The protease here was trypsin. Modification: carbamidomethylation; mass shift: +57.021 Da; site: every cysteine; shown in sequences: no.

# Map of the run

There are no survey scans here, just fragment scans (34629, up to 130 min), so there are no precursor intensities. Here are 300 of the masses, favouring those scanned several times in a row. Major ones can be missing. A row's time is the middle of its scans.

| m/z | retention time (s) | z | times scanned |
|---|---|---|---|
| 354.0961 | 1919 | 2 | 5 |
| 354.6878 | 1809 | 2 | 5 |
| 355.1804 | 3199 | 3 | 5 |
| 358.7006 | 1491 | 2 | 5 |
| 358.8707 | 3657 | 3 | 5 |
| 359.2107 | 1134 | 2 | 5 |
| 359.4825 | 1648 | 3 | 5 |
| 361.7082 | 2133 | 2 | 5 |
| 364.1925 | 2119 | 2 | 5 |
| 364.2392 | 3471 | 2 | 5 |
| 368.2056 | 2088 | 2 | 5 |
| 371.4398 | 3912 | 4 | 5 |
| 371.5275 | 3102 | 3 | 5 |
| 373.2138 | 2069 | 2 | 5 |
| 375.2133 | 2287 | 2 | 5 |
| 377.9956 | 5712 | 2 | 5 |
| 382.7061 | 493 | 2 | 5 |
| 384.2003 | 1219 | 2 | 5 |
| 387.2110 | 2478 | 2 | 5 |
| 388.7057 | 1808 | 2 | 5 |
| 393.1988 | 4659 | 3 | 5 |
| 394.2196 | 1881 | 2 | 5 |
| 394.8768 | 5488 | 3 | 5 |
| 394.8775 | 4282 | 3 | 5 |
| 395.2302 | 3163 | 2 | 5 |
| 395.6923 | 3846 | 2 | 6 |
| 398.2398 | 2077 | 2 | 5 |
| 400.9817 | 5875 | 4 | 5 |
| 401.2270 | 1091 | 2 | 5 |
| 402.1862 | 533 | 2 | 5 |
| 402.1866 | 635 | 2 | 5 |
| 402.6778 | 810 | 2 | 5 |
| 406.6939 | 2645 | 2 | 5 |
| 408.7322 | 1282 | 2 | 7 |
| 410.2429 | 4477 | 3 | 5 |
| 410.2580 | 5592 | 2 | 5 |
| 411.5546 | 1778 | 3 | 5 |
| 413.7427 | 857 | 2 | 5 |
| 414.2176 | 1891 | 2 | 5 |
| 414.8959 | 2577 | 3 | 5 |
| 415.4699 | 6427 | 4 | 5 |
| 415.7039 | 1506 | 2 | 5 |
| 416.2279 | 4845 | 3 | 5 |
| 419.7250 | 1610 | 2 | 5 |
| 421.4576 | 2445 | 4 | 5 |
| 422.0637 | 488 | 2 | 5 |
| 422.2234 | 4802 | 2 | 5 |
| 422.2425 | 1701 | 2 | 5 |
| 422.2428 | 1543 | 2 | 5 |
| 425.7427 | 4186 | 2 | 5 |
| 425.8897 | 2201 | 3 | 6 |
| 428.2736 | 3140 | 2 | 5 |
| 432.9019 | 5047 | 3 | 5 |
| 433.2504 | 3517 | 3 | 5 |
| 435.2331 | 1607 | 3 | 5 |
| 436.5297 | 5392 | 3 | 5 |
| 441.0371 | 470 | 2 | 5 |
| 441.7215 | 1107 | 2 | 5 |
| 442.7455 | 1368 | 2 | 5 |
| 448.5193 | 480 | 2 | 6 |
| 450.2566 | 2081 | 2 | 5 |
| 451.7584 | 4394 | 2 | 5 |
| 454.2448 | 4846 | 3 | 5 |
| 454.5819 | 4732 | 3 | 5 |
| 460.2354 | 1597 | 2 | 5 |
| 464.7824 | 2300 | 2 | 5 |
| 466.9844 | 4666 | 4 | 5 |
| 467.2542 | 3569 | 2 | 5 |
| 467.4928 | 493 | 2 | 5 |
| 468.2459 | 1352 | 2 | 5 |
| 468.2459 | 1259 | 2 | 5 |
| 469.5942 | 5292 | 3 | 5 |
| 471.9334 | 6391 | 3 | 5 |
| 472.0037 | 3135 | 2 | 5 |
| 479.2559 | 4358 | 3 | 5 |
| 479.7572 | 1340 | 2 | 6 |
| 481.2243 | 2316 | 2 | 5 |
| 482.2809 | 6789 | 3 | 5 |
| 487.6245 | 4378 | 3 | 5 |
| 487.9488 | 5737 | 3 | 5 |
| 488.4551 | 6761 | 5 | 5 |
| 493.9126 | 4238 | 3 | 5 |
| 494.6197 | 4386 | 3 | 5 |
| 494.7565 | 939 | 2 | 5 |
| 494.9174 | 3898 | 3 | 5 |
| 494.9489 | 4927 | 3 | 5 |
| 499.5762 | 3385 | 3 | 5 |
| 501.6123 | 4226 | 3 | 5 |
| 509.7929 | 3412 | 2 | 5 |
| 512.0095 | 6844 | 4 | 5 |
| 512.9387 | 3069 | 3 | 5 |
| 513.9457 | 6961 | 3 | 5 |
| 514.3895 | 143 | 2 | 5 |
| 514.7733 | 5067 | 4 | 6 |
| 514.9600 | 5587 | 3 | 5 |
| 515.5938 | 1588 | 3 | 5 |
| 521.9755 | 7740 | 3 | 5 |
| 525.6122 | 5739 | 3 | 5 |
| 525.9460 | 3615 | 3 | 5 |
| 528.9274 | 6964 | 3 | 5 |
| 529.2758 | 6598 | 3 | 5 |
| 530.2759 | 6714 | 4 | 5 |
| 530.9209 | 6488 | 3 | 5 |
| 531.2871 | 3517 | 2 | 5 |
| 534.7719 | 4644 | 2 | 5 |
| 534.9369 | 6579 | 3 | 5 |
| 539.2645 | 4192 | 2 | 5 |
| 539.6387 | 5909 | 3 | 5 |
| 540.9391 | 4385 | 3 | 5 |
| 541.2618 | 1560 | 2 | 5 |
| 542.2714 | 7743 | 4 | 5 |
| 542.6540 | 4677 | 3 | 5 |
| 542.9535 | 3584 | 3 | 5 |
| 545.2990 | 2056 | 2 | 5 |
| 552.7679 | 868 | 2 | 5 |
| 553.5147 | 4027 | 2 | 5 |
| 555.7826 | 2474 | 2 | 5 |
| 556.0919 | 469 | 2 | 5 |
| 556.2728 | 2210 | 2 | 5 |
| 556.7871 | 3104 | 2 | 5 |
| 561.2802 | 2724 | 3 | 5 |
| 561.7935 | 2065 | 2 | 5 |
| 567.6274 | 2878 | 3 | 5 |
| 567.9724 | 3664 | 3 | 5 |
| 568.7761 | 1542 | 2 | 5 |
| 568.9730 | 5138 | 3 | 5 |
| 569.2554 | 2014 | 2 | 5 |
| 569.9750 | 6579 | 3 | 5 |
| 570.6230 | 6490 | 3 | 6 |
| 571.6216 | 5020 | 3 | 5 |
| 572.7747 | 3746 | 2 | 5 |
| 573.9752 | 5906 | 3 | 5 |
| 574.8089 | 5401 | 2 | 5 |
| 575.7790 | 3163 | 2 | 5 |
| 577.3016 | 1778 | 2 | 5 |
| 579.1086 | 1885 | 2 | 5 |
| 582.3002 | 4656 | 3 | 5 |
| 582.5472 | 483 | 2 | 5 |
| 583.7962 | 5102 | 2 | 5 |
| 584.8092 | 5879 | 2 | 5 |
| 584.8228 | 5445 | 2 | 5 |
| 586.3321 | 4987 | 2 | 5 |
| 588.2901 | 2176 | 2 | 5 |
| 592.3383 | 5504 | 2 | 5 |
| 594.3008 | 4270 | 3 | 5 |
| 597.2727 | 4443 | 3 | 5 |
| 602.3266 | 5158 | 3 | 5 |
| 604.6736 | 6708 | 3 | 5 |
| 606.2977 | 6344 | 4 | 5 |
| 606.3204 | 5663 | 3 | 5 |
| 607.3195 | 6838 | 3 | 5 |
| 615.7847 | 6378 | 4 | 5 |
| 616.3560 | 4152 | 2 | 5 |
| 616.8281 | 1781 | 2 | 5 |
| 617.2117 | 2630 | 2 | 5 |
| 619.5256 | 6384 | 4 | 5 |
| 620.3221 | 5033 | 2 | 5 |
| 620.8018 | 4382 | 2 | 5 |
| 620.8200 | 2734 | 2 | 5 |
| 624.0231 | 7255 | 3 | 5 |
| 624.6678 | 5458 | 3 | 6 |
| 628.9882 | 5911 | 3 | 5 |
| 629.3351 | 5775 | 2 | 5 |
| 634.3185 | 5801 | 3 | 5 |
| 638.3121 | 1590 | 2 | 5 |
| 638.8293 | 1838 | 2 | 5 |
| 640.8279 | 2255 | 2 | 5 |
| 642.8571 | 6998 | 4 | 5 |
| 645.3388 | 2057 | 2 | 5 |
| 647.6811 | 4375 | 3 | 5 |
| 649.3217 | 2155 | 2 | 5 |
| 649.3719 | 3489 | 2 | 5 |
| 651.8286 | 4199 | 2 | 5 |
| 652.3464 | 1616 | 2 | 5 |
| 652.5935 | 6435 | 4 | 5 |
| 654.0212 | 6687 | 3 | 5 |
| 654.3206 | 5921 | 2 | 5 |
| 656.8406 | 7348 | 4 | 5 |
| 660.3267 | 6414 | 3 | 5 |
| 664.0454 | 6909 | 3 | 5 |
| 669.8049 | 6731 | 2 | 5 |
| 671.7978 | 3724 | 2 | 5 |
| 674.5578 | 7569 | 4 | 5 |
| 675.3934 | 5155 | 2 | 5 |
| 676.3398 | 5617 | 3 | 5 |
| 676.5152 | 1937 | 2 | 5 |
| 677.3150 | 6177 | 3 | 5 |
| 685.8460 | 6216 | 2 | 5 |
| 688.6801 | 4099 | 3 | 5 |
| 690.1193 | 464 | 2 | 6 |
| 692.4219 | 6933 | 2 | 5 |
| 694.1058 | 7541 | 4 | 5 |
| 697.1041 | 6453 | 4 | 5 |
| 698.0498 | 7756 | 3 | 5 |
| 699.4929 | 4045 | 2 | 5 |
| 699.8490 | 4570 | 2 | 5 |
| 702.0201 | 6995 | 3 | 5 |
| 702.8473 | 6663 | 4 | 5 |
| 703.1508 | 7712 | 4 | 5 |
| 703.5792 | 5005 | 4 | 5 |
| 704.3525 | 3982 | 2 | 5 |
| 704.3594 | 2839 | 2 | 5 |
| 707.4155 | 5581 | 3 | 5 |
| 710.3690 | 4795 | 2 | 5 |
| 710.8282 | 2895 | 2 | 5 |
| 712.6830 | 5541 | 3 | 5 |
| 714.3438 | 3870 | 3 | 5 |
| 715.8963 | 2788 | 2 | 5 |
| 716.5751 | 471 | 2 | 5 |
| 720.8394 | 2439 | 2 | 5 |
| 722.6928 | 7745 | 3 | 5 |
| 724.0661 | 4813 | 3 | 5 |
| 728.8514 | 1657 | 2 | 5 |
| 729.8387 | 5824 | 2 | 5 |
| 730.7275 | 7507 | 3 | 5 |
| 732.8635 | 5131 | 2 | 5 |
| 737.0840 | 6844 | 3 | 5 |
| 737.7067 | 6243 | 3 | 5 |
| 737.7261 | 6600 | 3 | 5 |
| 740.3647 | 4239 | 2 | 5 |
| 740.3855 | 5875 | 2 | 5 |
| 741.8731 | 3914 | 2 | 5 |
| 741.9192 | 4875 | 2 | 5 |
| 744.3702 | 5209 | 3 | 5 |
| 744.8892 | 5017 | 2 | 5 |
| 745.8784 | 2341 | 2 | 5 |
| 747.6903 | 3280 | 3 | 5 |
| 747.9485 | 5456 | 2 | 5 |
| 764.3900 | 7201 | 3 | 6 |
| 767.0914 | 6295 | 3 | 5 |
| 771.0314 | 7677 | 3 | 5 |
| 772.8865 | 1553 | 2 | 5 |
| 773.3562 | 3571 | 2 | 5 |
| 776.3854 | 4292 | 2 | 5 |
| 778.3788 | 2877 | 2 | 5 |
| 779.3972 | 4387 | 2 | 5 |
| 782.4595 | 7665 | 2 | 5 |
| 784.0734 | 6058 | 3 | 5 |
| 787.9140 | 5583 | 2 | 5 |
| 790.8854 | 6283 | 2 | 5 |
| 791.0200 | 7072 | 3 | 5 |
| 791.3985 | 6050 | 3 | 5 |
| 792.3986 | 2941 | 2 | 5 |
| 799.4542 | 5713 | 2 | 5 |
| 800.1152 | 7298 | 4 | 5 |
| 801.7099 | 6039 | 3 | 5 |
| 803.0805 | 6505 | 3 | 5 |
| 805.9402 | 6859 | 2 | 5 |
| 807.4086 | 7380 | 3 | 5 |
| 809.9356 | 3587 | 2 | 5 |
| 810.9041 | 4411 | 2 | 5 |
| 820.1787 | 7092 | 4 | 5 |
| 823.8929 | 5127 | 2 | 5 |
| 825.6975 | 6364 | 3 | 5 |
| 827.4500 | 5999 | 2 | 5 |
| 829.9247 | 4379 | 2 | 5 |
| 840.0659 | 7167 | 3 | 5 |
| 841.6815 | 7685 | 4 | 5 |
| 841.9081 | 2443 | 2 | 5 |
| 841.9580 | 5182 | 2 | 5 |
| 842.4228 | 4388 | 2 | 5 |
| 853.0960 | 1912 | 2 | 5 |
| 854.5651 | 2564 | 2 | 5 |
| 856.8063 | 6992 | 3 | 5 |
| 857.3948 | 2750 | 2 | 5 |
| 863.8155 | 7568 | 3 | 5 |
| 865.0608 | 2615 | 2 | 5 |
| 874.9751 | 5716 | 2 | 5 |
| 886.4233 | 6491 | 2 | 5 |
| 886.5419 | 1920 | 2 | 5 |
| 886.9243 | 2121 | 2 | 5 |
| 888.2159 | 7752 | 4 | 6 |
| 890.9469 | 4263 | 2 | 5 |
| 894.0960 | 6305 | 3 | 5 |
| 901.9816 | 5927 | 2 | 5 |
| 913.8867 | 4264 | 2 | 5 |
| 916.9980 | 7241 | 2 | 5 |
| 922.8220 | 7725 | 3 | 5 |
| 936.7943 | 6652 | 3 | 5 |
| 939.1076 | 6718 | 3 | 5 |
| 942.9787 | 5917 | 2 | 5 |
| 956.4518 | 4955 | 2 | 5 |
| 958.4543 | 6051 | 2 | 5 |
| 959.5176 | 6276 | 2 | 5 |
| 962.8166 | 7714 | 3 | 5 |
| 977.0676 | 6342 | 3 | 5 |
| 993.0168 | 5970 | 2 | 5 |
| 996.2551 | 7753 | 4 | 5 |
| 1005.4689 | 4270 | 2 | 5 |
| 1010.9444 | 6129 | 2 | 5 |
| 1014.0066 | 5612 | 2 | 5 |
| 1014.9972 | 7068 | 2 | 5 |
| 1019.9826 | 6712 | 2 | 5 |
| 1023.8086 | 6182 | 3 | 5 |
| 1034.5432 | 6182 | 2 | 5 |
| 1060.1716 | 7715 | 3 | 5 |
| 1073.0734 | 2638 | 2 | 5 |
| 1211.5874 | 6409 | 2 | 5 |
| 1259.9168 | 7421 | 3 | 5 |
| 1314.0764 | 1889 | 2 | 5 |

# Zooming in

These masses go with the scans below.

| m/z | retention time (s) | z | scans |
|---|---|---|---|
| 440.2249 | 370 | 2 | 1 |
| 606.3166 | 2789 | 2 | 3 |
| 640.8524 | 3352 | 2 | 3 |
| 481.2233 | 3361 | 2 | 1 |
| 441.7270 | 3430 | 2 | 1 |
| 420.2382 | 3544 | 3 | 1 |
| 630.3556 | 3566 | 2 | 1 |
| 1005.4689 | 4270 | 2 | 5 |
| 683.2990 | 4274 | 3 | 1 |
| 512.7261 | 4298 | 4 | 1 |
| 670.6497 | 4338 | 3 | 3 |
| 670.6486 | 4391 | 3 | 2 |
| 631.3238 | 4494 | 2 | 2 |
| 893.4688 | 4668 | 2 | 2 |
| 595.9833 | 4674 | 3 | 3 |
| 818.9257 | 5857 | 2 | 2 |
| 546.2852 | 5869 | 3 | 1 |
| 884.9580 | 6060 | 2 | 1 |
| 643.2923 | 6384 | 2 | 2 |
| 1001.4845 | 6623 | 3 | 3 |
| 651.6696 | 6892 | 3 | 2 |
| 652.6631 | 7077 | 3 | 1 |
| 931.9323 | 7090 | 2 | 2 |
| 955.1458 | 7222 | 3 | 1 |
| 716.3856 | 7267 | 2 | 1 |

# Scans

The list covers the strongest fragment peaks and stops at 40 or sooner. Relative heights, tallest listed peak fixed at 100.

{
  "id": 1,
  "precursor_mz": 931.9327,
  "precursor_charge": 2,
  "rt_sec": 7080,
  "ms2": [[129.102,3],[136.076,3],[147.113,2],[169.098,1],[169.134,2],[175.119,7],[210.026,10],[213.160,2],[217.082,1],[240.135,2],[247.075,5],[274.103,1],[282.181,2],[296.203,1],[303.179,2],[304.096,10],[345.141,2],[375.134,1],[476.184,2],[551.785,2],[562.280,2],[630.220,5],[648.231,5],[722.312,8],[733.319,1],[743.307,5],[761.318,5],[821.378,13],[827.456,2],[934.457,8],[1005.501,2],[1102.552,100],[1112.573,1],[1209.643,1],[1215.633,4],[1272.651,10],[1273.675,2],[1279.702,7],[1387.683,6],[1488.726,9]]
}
Peptide call: unassigned

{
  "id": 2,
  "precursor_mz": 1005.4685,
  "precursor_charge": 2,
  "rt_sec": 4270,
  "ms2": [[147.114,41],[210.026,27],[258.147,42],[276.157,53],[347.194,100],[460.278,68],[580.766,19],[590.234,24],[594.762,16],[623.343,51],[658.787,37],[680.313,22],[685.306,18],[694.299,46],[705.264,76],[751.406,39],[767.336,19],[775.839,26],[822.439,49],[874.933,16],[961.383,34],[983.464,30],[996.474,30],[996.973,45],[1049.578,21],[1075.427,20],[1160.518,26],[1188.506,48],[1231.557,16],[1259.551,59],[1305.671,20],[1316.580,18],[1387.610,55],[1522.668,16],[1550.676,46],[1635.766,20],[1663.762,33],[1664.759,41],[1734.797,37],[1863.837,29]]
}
Peptide call: TCGRDDQQGGIAGAYLAEK - 99%
Annotation:
147.114  y1
258.147  y2-H2O
276.157  y2
347.194  y3
460.278  y4
590.234  b5
594.762  b11^2
623.343  y5
658.787  b13^2
685.306  b14-H2O^2
705.264  b6
751.406  y7
775.839  b15^2
822.439  y8
874.933  y17^2
961.383  b8
996.474  precursor-H2O^2
996.973  precursor-NH3^2
1049.578  y11
1075.427  b10
1160.518  a11
1188.506  b11
1231.557  a12
1259.551  b12
1316.580  b13
1387.610  b14
1522.668  a15
1550.676  b15
1635.766  a16
1663.762  b16
1664.759  b16 M+1
1734.797  b17
1863.837  b18

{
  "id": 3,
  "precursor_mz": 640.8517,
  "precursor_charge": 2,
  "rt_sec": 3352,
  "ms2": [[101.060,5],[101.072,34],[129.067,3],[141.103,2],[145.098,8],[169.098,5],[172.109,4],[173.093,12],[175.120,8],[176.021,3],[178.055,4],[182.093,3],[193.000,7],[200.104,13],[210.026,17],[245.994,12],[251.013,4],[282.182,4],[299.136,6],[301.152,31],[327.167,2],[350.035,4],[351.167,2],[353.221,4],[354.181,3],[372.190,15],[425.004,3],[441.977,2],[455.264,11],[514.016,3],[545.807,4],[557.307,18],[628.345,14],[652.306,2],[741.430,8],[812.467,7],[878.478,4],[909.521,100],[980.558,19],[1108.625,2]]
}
Peptide call: TAQAPALAPAVDR - 99%
Annotation:
101.072  imm. Q
141.103  int. AP-CO
145.098  a2
169.098  int. AP
172.109  int. AQ-CO
173.093  b2
175.120  y1
200.104  int. AQ
282.182  int. PAL
301.152  b3
353.221  int. APAL
354.181  b4-H2O
372.190  b4
455.264  y9^2
545.807  y11-H2O^2
557.307  y5
628.345  y6
741.430  y7
812.467  y8
909.521  y9
980.558  y10
1108.625  y11

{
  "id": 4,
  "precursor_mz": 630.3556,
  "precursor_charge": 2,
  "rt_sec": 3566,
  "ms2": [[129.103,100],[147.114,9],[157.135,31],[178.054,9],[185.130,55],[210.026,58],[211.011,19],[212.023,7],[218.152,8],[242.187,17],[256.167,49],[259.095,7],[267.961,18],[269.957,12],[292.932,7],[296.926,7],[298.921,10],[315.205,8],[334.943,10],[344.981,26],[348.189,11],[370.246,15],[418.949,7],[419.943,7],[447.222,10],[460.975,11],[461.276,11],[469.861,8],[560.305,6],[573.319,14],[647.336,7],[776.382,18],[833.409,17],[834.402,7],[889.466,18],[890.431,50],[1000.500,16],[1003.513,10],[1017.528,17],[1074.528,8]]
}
Peptide call: LKQLEADIGSGK with an M+1 precursor - 99%
Annotation:
129.103  y1-H2O
147.114  y1
242.187  b2
348.189  y4
370.246  b3
461.276  y5
573.319  y11^2
647.336  y7
776.382  y8
889.466  y9
1000.500  y10-NH3
1017.528  y10

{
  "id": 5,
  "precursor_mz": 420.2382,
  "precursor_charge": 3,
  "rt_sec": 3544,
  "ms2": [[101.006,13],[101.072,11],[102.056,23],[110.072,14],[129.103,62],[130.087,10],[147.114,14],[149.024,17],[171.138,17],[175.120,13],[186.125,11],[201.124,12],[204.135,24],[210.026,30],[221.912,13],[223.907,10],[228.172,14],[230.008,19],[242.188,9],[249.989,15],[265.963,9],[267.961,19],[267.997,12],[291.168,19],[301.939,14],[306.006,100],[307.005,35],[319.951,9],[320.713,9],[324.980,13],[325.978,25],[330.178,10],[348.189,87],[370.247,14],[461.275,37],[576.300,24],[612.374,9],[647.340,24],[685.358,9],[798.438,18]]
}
Peptide call: LKQLEADIGSGK - 99%
Annotation:
101.072  imm. Q
102.056  imm. E
129.103  y1-H2O
130.087  y1-NH3
147.114  y1
186.125  y2-H2O
204.135  y2
242.188  b2
291.168  y3
330.178  y4-H2O
348.189  y4
370.247  b3
461.275  y5
576.300  y6
612.374  b5
647.340  y7
798.438  b7

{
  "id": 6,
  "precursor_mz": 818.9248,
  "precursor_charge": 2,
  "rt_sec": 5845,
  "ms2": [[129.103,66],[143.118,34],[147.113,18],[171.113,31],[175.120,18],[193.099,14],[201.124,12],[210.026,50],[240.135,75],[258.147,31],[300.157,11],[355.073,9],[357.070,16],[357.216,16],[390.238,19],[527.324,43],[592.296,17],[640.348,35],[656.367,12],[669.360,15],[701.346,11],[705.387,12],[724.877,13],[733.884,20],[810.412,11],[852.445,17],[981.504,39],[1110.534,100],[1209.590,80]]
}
Peptide call: AVEKVEEFISDATAK - 99%
Annotation:
129.103  y1-H2O
143.118  a2
147.113  y1
171.113  b2
201.124  y2-NH3
240.135  int. EK-H2O
258.147  int. EK
300.157  b3
357.216  int. VEK
390.238  y4
527.324  b5
592.296  y6
656.367  b6
669.360  y12^2
701.346  b13-H2O^2
705.387  y7
724.877  y13-H2O^2
733.884  y13^2
810.412  precursor-NH3^2
852.445  y8
981.504  y9
1110.534  y10
1209.590  y11

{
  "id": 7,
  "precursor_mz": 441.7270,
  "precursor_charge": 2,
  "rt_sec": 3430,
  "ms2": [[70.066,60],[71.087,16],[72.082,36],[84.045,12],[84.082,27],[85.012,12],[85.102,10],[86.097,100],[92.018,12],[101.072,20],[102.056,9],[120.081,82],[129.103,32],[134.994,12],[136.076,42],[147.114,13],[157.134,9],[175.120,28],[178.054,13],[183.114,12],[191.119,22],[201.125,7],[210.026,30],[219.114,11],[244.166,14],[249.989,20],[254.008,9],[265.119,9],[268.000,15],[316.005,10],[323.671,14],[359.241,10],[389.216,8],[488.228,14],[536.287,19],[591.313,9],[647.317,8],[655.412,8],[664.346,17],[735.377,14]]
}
Peptide call: FAQFVDR - 99%
Annotation:
72.082  imm. V
84.045  imm. Q-NH3
101.072  imm. Q
120.081  imm. F
175.120  y1
191.119  a2
219.114  b2
323.671  y5-H2O^2
389.216  y3
536.287  y4
647.317  y5-NH3
664.346  y5
735.377  y6

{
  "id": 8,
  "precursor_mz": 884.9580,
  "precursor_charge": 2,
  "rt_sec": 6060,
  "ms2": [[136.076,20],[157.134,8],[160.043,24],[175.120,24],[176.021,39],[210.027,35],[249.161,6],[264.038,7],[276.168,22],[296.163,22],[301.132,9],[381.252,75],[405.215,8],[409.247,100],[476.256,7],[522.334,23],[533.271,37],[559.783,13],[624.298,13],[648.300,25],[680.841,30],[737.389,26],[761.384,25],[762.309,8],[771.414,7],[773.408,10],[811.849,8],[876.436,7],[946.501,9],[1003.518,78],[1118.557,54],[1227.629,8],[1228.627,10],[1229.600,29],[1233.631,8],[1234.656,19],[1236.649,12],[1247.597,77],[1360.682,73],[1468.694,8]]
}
Peptide call: [Gln->pyro-Glu]-QIAILEDGGKIDQETR - 99%
Annotation:
175.120  y1
276.168  y2
296.163  b3
381.252  a4
405.215  y3
409.247  b4
522.334  b5
533.271  y4
559.783  y10^2
624.298  y11^2
648.300  y5
680.841  y12^2
737.389  y13^2
761.384  y6
876.436  precursor-NH3^2
946.501  y8
1003.518  y9
1118.557  y10
1229.600  y11-H2O
1236.649  b12
1247.597  y11
1360.682  y12

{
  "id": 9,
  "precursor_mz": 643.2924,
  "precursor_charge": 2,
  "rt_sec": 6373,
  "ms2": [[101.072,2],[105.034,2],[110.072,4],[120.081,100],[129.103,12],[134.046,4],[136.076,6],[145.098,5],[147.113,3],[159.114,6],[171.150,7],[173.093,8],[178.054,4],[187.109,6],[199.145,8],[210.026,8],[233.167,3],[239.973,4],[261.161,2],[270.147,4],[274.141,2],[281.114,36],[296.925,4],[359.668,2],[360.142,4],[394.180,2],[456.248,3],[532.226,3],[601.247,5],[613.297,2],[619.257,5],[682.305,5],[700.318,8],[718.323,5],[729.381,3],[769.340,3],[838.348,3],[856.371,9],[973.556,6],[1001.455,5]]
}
Peptide call: TATEESVSSLFD - 99%
Annotation:
120.081  imm. F
134.046  y1
145.098  a2
159.114  int. SV-CO
173.093  b2
187.109  int. SV
233.167  int. LF-CO
261.161  int. LF
274.141  b3
281.114  y2
360.142  int. TEE
532.226  b5
601.247  b6-H2O
619.257  b6
700.318  b7-H2O
718.323  b7

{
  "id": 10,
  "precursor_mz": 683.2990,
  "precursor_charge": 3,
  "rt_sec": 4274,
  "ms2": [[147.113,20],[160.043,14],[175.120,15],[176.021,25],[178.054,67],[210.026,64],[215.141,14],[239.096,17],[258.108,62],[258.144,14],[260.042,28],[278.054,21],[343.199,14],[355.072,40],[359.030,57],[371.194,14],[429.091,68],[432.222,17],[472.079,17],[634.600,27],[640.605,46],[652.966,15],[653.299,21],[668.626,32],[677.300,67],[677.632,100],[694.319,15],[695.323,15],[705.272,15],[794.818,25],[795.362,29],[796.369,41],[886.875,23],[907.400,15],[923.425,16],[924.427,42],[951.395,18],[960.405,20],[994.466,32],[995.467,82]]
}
Peptide call: unidentified

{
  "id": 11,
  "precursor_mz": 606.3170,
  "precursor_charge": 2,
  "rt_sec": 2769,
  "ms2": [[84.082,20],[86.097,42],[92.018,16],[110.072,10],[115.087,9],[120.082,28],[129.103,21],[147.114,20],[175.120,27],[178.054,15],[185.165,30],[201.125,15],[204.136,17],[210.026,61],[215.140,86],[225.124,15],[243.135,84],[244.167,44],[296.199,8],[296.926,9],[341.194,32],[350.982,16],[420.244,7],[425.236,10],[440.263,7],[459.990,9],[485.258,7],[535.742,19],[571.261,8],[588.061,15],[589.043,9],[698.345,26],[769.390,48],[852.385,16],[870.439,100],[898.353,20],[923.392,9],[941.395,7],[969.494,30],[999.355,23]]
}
Peptide call: ELVTAEEVHGK - 99%
Annotation:
84.082  imm. K-NH3
86.097  imm. L/I
110.072  imm. H
129.103  y1-H2O
147.114  y1
201.125  int. VT
204.136  y2
215.140  a2
225.124  b2-H2O
243.135  b2
341.194  y3
425.236  b4-H2O
440.263  y4
485.258  y9^2
698.345  y6
769.390  y7
870.439  y8
969.494  y9

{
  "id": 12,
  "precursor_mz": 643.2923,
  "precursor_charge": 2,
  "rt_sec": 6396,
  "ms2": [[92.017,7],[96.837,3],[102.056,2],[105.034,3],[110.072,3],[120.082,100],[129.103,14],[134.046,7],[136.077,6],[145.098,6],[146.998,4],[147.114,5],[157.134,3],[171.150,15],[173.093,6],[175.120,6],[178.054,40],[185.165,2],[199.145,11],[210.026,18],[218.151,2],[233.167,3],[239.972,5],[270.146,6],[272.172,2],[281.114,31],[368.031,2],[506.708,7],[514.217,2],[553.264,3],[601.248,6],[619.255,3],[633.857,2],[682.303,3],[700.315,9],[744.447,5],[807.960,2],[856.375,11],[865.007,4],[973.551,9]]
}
Same precursor as scan 9 and at about the same time. Shared peaks include that scan's b2, b6, y1 and y2.
Peptide call: TATEESVSSLFD - 90%
Annotation:
102.056  imm. E
120.082  imm. F
134.046  y1
145.098  a2
173.093  b2
281.114  y2
514.217  b5-H2O
601.248  b6-H2O
619.255  b6
700.315  b7-H2O

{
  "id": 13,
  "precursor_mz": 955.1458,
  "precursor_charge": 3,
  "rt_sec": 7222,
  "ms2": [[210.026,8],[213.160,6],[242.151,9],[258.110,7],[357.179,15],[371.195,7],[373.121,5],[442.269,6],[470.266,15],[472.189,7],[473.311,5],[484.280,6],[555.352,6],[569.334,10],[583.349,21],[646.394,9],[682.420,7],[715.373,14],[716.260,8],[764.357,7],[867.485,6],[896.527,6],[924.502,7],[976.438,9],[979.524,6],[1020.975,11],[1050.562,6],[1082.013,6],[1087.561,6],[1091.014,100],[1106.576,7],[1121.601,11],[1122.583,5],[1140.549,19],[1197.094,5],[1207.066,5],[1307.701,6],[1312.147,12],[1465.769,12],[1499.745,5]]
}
Peptide call: VGAEILVPCDVEDSASVAAAFDTLREK with an M+1 precursor - 90%
Annotation:
213.160  int. LV
242.151  int. VAA
258.110  int. GAE
357.179  b4
371.195  int. GAEI
373.121  int. PCD
442.269  a5
470.266  b5
472.189  int. VPCD
555.352  a6
583.349  b6
646.394  y5
682.420  b7
716.260  int. PCDVED
979.524  y8
1050.562  y9
1082.013  y20-H2O^2
1091.014  y20^2
1121.601  y10
1140.549  y21^2
1197.094  y22^2
1307.701  y12
1465.769  y14

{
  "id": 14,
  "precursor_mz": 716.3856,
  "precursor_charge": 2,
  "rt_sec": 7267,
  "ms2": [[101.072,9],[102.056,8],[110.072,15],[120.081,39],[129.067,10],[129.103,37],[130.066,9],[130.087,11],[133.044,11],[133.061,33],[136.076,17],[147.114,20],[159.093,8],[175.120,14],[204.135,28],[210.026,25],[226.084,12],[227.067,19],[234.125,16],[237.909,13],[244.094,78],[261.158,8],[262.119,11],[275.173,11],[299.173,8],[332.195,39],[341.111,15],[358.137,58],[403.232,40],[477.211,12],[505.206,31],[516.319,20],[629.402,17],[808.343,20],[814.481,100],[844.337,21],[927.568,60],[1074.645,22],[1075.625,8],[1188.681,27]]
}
Peptide call: DQNFLGQLLAGAGK - 99%
Annotation:
101.072  imm. Q
120.081  imm. F
129.067  int. AG
129.103  y1-H2O
130.087  y1-NH3
147.114  y1
204.135  y2
226.084  b2-H2O
227.067  b2-NH3
234.125  int. NF-CO
244.094  b2
262.119  int. NF
275.173  y3
299.173  int. LGQ
332.195  y4
341.111  b3-NH3
358.137  b3
403.232  y5
477.211  a4
505.206  b4
516.319  y6
629.402  y7
814.481  y9
927.568  y10
1074.645  y11
1188.681  y12

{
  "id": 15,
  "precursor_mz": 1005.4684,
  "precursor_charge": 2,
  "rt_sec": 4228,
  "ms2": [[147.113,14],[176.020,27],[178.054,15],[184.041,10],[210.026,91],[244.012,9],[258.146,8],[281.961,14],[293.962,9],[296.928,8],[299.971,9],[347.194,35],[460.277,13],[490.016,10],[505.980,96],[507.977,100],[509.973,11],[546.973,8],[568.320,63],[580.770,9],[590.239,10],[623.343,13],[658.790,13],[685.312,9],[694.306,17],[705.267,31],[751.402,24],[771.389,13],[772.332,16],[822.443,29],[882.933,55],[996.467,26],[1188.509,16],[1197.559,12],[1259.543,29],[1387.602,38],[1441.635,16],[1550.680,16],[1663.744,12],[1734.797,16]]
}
Same precursor as scan 2. Recurring here: scan 2's b16, b17, y1, y3, y4, y5, y7 and y8.
Peptide call: TCGRDDQQGGIAGAYLAEK - 99%
Annotation:
147.113  y1
258.146  y2-H2O
347.194  y3
460.277  y4
590.239  b5
623.343  y5
658.790  b13^2
685.312  b14-H2O^2
694.306  b14^2
705.267  b6
751.402  y7
822.443  y8
996.467  precursor-H2O^2
1188.509  b11
1259.543  b12
1387.602  b14
1550.680  b15
1663.744  b16
1734.797  b17

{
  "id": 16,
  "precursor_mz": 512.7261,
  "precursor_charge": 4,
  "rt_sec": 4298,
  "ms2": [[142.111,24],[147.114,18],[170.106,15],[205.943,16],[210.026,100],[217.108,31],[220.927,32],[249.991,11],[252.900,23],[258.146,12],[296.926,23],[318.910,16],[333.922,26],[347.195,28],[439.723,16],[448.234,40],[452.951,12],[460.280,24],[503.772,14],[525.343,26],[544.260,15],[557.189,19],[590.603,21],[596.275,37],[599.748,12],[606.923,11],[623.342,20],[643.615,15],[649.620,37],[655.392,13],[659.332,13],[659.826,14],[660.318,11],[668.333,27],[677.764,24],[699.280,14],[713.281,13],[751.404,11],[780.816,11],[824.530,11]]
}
Compared with scan 2, the neutral mass is about 37.95 Da heavier. Recurring here: that scan's y1, y3, y4, y5 and y7. Moved by the same mass, divided by the ion's charge: that scan's b13^2 to 677.764.
Peptide call: TCGRDDQQGGIAGAYLAEK with a calcium ion in place of two protons (+37.947 Da); the site is not settled - 90%
Annotation:
147.114  y1
258.146  y2-H2O
347.195  y3
460.280  y4
557.189  b10^2
596.275  y17^3
623.342  y5
649.620  y18^3
677.764  b13^2
713.281  b14^2
751.404  y7

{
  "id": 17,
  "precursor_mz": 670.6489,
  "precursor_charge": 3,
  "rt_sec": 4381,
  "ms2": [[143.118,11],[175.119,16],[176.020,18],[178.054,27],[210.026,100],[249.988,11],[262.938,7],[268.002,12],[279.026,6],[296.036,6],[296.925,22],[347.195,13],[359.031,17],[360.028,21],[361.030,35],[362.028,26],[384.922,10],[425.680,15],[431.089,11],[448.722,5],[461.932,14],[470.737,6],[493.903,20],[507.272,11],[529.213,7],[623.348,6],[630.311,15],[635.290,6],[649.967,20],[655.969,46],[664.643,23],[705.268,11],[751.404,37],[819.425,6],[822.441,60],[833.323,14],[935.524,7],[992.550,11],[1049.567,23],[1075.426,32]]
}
Same neutral mass as scan 2, at another charge, but 2 min later. Recurring here: that scan's b6, b10, y3, y5, y7, y8 and y11.
Peptide call: TCGRDDQQGGIAGAYLAEK - 99%
Annotation:
347.195  y3
529.213  b10-H2O^2
623.348  y5
664.643  precursor-H2O^3
705.268  b6
751.404  y7
822.441  y8
833.323  b7
935.524  y9
992.550  y10
1049.567  y11
1075.426  b10

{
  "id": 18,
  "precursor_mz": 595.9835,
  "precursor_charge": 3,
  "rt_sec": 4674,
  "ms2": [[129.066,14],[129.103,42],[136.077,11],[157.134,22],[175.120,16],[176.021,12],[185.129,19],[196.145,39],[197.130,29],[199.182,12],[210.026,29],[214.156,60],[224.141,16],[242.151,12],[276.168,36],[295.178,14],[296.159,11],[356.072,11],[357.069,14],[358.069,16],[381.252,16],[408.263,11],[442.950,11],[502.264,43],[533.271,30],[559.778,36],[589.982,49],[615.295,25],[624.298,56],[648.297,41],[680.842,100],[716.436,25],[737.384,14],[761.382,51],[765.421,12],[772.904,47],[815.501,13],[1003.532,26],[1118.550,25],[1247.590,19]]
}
Relative to scan 8, the neutral mass is about 17.03 Da heavier. The peaks in common include that scan's y5, y6, y10, y10^2, y11, y11^2, y12^2 and y13^2.
Peptide call: QIAILEDGGKIDQETR - 99%
Annotation:
157.134  int. IA-CO
175.120  y1
185.129  int. IA
214.156  a2
224.141  b2-H2O
242.151  b2
276.168  y2
295.178  b3-H2O
296.159  b3-NH3
408.263  b4-H2O
502.264  y9^2
533.271  y4
559.778  y10^2
589.982  precursor-H2O^3
615.295  y11-H2O^2
624.298  y11^2
648.297  y5
680.842  y12^2
737.384  y13^2
761.382  y6
765.421  b7-H2O
772.904  y14^2
1118.550  y10
1247.590  y11

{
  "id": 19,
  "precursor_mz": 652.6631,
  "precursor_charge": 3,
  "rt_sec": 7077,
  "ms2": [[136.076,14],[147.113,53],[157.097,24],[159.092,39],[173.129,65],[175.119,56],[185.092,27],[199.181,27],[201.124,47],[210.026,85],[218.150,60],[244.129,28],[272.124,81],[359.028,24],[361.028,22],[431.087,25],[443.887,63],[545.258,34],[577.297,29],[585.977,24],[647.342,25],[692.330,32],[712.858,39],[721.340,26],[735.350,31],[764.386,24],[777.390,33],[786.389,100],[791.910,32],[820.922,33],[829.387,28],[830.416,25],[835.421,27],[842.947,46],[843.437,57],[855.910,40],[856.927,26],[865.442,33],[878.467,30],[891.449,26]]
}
Peptide call: unassigned

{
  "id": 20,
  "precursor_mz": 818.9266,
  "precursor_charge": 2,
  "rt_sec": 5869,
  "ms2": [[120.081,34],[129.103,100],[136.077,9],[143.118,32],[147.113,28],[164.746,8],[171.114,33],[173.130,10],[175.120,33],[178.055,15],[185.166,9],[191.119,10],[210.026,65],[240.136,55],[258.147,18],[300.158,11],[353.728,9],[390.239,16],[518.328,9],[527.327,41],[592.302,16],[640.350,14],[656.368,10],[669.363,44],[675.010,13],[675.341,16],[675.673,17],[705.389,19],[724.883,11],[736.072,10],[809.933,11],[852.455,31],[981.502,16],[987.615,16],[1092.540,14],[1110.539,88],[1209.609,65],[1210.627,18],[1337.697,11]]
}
The same precursor as scan 6 and at about the same time. Recurring here: that scan's y4, y6, y7, y8, y9, y10, y11 and y12^2.
Peptide call: AVEKVEEFISDATAK - 99%
Annotation:
120.081  imm. F
129.103  y1-H2O
143.118  a2
147.113  y1
171.114  b2
240.136  int. EK-H2O
258.147  int. EK
300.158  b3
390.239  y4
527.327  b5
592.302  y6
656.368  b6
669.363  y12^2
705.389  y7
724.883  y13-H2O^2
809.933  precursor-H2O^2
852.455  y8
981.502  y9
1092.540  y10-H2O
1110.539  y10
1209.609  y11
1337.697  y12

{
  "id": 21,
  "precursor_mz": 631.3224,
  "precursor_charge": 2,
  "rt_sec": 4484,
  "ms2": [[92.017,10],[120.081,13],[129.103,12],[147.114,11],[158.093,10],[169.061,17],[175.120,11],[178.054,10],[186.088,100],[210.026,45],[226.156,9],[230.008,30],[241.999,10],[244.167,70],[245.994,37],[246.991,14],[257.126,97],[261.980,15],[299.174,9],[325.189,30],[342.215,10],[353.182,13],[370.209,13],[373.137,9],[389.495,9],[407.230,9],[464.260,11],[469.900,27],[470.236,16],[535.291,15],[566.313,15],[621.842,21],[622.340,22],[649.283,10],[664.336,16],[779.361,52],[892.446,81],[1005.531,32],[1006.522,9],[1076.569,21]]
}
Peptide call: ANALLDEAGYPK - 99%
Annotation:
129.103  y1-H2O
147.114  y1
158.093  a2
169.061  b2-NH3
186.088  b2
226.156  y2-H2O
244.167  y2
257.126  b3
299.174  int. NAL
342.215  a4
353.182  b4-NH3
370.209  b4
373.137  int. DEAG
407.230  y3
535.291  y5
664.336  y6
779.361  y7
892.446  y8
1005.531  y9
1076.569  y10

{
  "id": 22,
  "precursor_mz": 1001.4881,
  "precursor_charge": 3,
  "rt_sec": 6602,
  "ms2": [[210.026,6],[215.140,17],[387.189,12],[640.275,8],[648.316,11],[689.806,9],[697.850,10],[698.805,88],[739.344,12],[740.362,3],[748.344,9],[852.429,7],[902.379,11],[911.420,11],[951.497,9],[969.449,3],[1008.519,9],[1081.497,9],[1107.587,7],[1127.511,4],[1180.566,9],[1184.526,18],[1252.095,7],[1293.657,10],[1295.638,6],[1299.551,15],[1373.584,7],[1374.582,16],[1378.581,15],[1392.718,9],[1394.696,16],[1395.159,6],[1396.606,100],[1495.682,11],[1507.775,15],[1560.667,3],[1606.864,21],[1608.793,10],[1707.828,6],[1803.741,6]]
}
Peptide call: TIGDLGVSNDSHVVIVPNGTDSSEFGGATR with an M+1 precursor - 90%
Annotation:
215.140  b2
387.189  b4
648.316  b13^2
689.806  y14-NH3^2
697.850  b14^2
739.344  y15-NH3^2
911.420  y9
1127.511  y11
1184.526  y12
1295.638  b13
1378.581  y14-NH3
1394.696  b14
1507.775  b15
1606.864  b16

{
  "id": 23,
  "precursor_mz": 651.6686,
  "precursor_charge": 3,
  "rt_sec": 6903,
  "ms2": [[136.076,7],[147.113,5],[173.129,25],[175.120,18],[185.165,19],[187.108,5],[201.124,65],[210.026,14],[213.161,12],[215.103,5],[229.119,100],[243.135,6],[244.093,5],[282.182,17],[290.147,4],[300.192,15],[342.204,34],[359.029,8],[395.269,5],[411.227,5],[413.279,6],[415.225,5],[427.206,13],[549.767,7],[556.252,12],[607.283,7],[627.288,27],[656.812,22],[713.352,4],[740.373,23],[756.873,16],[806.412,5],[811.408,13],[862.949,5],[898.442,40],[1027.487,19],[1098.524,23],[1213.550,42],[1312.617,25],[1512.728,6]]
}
Peptide call: VELVSIVDAESALAEHDR - 99%
Annotation:
175.120  y1
185.165  int. LV-CO
187.108  int. VS
201.124  a2
213.161  int. LV
215.103  int. VD
229.119  b2
243.135  int. EL
282.182  int. LVS-H2O
290.147  y2
300.192  int. LVS
342.204  b3
413.279  int. LVSI
427.206  y3
549.767  y10^2
556.252  y4
607.283  y11^2
627.288  y5
656.812  y12^2
713.352  y13^2
740.373  y6
756.873  y14^2
806.412  y15^2
811.408  y7
862.949  y16^2
898.442  y8
1027.487  y9
1098.524  y10
1213.550  y11
1312.617  y12
1512.728  y14

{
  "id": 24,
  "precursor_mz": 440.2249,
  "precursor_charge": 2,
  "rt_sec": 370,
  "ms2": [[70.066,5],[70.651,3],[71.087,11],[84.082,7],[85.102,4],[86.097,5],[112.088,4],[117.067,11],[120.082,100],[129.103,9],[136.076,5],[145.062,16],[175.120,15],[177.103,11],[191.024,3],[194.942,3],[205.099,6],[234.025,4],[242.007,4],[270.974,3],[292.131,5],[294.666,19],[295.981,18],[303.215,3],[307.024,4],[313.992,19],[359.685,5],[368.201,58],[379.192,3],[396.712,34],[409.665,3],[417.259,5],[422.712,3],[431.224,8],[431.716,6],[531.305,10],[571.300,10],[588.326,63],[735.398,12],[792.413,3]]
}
Peptide call: SGFGNNKR - 99%
Annotation:
84.082  imm. K-NH3
112.088  imm. R-NH3
117.067  a2
120.082  imm. F
145.062  b2
175.120  y1
177.103  int. GF-CO
205.099  int. GF
292.131  b3
294.666  y5^2
303.215  y2
359.685  y6-NH3^2
368.201  y6^2
396.712  y7^2
417.259  y3
431.224  precursor-H2O^2
431.716  precursor-NH3^2
531.305  y4
571.300  y5-NH3
588.326  y5
735.398  y6
792.413  y7

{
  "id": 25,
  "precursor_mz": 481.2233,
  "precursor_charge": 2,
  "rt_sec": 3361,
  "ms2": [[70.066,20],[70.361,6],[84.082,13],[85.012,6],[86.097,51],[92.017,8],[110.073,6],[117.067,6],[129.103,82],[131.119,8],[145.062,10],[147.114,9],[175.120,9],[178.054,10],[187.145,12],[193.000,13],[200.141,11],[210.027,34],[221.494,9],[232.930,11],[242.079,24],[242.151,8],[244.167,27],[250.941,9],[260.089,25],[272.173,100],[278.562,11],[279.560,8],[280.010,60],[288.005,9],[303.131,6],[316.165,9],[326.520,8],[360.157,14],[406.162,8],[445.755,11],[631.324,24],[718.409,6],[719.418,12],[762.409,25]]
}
Peptide call: GSDAPFDPR - 99%
Annotation:
70.066  imm. P
117.067  a2
145.062  b2
175.120  y1
242.079  b3-H2O
260.089  b3
272.173  y2
316.165  y5^2
360.157  int. PFD
631.324  y5

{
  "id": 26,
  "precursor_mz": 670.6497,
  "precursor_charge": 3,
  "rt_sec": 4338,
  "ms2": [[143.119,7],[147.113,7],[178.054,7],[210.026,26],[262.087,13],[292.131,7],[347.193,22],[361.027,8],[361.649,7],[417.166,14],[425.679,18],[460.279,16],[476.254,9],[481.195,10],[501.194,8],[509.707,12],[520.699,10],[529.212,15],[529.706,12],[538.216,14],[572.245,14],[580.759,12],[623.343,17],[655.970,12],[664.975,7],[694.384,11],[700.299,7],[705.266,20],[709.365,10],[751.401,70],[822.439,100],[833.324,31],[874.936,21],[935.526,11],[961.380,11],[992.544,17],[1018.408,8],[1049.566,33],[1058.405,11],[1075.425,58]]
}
The same precursor as scan 17. Recurring here: scan 17's b10, y3, y5, y7, y8, y9, y10 and y11.
Peptide call: TCGRDDQQGGIAGAYLAEK - 99%
Annotation:
147.113  y1
262.087  b2
292.131  int. GAY
347.193  y3
417.166  b7^2
460.279  y4
481.195  b8^2
501.194  b9-NH3^2
509.707  b9^2
529.212  b10-H2O^2
529.706  b10-NH3^2
538.216  b10^2
623.343  y5
664.975  precursor-NH3^3
694.384  y6
705.266  b6
751.401  y7
822.439  y8
833.324  b7
874.936  y17^2
935.526  y9
961.380  b8
992.544  y10
1018.408  b9
1049.566  y11
1058.405  b10-NH3
1075.425  b10

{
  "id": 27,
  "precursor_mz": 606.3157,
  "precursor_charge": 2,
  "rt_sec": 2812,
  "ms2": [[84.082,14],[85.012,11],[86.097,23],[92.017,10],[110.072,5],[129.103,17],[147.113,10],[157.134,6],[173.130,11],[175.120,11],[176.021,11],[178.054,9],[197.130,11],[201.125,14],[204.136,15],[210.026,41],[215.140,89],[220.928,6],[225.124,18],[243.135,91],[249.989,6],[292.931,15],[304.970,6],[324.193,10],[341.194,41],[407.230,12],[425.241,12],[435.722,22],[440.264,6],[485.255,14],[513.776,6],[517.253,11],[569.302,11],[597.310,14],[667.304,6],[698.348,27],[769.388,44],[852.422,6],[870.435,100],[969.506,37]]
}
Same precursor as scan 11. Shared peaks include that scan's y2, y3, y4, y6, y7, y8, y9 and y9^2.
Peptide call: ELVTAEEVHGK - 99%
Annotation:
84.082  imm. K-NH3
86.097  imm. L/I
110.072  imm. H
129.103  y1-H2O
147.113  y1
173.130  int. VT-CO
201.125  int. VT
204.136  y2
215.140  a2
225.124  b2-H2O
243.135  b2
324.193  b3-H2O
341.194  y3
425.241  b4-H2O
435.722  y8^2
440.264  y4
485.255  y9^2
569.302  y5
597.310  precursor-H2O^2
698.348  y6
769.388  y7
852.422  y8-H2O
870.435  y8
969.506  y9

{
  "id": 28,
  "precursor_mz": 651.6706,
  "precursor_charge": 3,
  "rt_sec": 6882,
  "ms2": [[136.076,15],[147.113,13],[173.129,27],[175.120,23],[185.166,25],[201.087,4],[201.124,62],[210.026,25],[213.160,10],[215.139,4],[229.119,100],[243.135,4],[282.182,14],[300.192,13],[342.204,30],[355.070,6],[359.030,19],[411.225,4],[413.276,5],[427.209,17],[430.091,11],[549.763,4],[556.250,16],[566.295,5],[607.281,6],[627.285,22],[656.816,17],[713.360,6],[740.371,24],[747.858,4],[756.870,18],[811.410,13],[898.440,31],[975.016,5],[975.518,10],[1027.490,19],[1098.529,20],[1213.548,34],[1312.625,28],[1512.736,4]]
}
The same precursor as scan 23 and at about the same time. Shared peaks include that scan's y10^2, y11, y11^2, y12, y12^2, y13^2, y14 and y14^2.
Peptide call: VELVSIVDAESALAEHDR - 99%
Annotation:
175.120  y1
185.166  int. LV-CO
201.087  int. AE
201.124  a2
213.160  int. LV
215.139  int. EL-CO
229.119  b2
243.135  int. EL
282.182  int. LVS-H2O
300.192  int. LVS
342.204  b3
413.276  int. LVSI
427.209  y3
549.763  y10^2
556.250  y4
607.281  y11^2
627.285  y5
656.816  y12^2
713.360  y13^2
740.371  y6
747.858  y14-H2O^2
756.870  y14^2
811.410  y7
898.440  y8
1027.490  y9
1098.529  y10
1213.548  y11
1312.625  y12
1512.736  y14

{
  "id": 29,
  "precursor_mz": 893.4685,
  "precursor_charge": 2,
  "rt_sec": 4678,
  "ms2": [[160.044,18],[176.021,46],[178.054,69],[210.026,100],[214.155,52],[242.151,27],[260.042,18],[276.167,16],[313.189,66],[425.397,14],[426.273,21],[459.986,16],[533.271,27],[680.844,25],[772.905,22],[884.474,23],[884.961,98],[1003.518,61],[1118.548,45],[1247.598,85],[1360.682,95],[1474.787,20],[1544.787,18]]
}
Same neutral mass as scan 18, in a different charge state and at about the same time. The peaks in common include that scan's b2, y2, y4, y10, y11, y12^2 and y14^2.
Peptide call: QIAILEDGGKIDQETR - 99%
Annotation:
214.155  a2
242.151  b2
276.167  y2
313.189  b3
426.273  b4
533.271  y4
680.844  y12^2
772.905  y14^2
884.474  precursor-H2O^2
884.961  precursor-NH3^2
1003.518  y9
1118.548  y10
1247.598  y11
1360.682  y12
1544.787  y14

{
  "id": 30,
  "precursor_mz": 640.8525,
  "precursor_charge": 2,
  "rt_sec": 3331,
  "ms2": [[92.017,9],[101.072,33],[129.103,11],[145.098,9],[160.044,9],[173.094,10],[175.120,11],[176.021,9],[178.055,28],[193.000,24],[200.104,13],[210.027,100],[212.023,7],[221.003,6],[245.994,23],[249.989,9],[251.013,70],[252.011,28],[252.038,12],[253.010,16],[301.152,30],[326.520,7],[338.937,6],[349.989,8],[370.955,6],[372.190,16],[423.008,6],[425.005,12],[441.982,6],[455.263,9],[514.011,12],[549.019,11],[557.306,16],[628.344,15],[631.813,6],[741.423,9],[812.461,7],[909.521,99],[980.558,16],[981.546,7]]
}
Same precursor as scan 3 and at about the same time. The peaks in common include that scan's y1, y5, y6, y7, y8, y9, y9^2 and y10.
Peptide call: TAQAPALAPAVDR - 99%
Annotation:
101.072  imm. Q
145.098  a2
173.094  b2
175.120  y1
301.152  b3
372.190  b4
455.263  y9^2
557.306  y5
628.344  y6
741.423  y7
812.461  y8
909.521  y9
980.558  y10

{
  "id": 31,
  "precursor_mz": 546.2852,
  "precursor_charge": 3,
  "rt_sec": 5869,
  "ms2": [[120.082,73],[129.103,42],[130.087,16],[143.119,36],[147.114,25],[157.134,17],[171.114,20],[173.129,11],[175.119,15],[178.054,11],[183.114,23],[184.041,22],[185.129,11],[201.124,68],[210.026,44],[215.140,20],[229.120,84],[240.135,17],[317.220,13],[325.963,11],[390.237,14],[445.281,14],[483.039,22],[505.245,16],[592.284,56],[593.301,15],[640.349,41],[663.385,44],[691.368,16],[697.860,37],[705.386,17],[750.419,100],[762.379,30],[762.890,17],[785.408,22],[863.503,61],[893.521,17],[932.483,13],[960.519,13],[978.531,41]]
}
Same neutral mass as scan 6, in a different charge state and at about the same time. Recurring here: scan 6's b2, y1, y4 and y7.
Peptide call: AVEKVEEFISDATAK - 90%
Annotation:
120.082  imm. F
129.103  y1-H2O
130.087  y1-NH3
143.119  a2
147.114  y1
171.114  b2
201.124  y2-NH3
390.237  y4
705.386  y7
785.408  b7
932.483  b8
Probably mixed in: LDLSAFQAVK, charge 2, m/z 546.31; its peaks: b2 229.120, y3 317.220, y4 445.281, y6 663.385, y7 750.419, y8 863.503, y9 978.531

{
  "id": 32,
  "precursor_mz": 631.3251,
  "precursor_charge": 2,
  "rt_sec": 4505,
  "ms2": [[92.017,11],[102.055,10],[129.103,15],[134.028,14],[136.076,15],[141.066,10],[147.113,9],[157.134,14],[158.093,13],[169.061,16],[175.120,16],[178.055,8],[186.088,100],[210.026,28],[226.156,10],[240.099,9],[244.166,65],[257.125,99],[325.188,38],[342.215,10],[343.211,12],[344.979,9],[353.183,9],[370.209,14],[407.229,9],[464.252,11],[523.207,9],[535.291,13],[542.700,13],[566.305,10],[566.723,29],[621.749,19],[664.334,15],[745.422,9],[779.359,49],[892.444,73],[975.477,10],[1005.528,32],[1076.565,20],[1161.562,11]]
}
The same precursor as scan 21 and at about the same time. Shared peaks include that scan's y2, y3, y5, y6, y7, y8, y9 and y10.
Peptide call: ANALLDEAGYPK - 99%
Annotation:
102.055  imm. E
129.103  y1-H2O
136.076  imm. Y
147.113  y1
158.093  a2
169.061  b2-NH3
186.088  b2
226.156  y2-H2O
240.099  b3-NH3
244.166  y2
257.125  b3
342.215  a4
353.183  b4-NH3
370.209  b4
407.229  y3
464.252  y4
535.291  y5
664.334  y6
779.359  y7
892.444  y8
1005.528  y9
1076.565  y10

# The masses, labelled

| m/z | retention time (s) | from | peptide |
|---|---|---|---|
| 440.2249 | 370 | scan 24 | SGFGNNKR |
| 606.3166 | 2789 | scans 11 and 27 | ELVTAEEVHGK |
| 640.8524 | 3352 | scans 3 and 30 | TAQAPALAPAVDR |
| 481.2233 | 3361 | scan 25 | GSDAPFDPR |
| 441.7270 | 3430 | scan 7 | FAQFVDR |
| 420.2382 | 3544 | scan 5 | LKQLEADIGSGK |
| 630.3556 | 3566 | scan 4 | LKQLEADIGSGK with an M+1 precursor |
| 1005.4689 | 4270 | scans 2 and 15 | TCGRDDQQGGIAGAYLAEK |
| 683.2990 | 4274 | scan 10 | unknown |
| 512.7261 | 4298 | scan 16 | TCGRDDQQGGIAGAYLAEK, carrying a calcium ion in place of two protons (+37.947 Da) at an undetermined site |
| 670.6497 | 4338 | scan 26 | TCGRDDQQGGIAGAYLAEK |
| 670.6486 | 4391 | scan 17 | TCGRDDQQGGIAGAYLAEK |
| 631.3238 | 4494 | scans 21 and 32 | ANALLDEAGYPK |
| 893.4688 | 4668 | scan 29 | QIAILEDGGKIDQETR |
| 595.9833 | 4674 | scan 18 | QIAILEDGGKIDQETR |
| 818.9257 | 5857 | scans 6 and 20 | AVEKVEEFISDATAK |
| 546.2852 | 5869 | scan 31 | AVEKVEEFISDATAK |
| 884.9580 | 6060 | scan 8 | [Gln->pyro-Glu]-QIAILEDGGKIDQETR |
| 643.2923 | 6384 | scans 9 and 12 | TATEESVSSLFD |
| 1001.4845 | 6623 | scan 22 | TIGDLGVSNDSHVVIVPNGTDSSEFGGATR with an M+1 precursor |
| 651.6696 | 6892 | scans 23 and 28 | VELVSIVDAESALAEHDR |
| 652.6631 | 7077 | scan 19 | unknown |
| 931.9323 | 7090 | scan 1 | unknown |
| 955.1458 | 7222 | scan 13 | VGAEILVPCDVEDSASVAAAFDTLREK with an M+1 precursor |
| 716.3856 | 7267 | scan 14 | DQNFLGQLLAGAGK |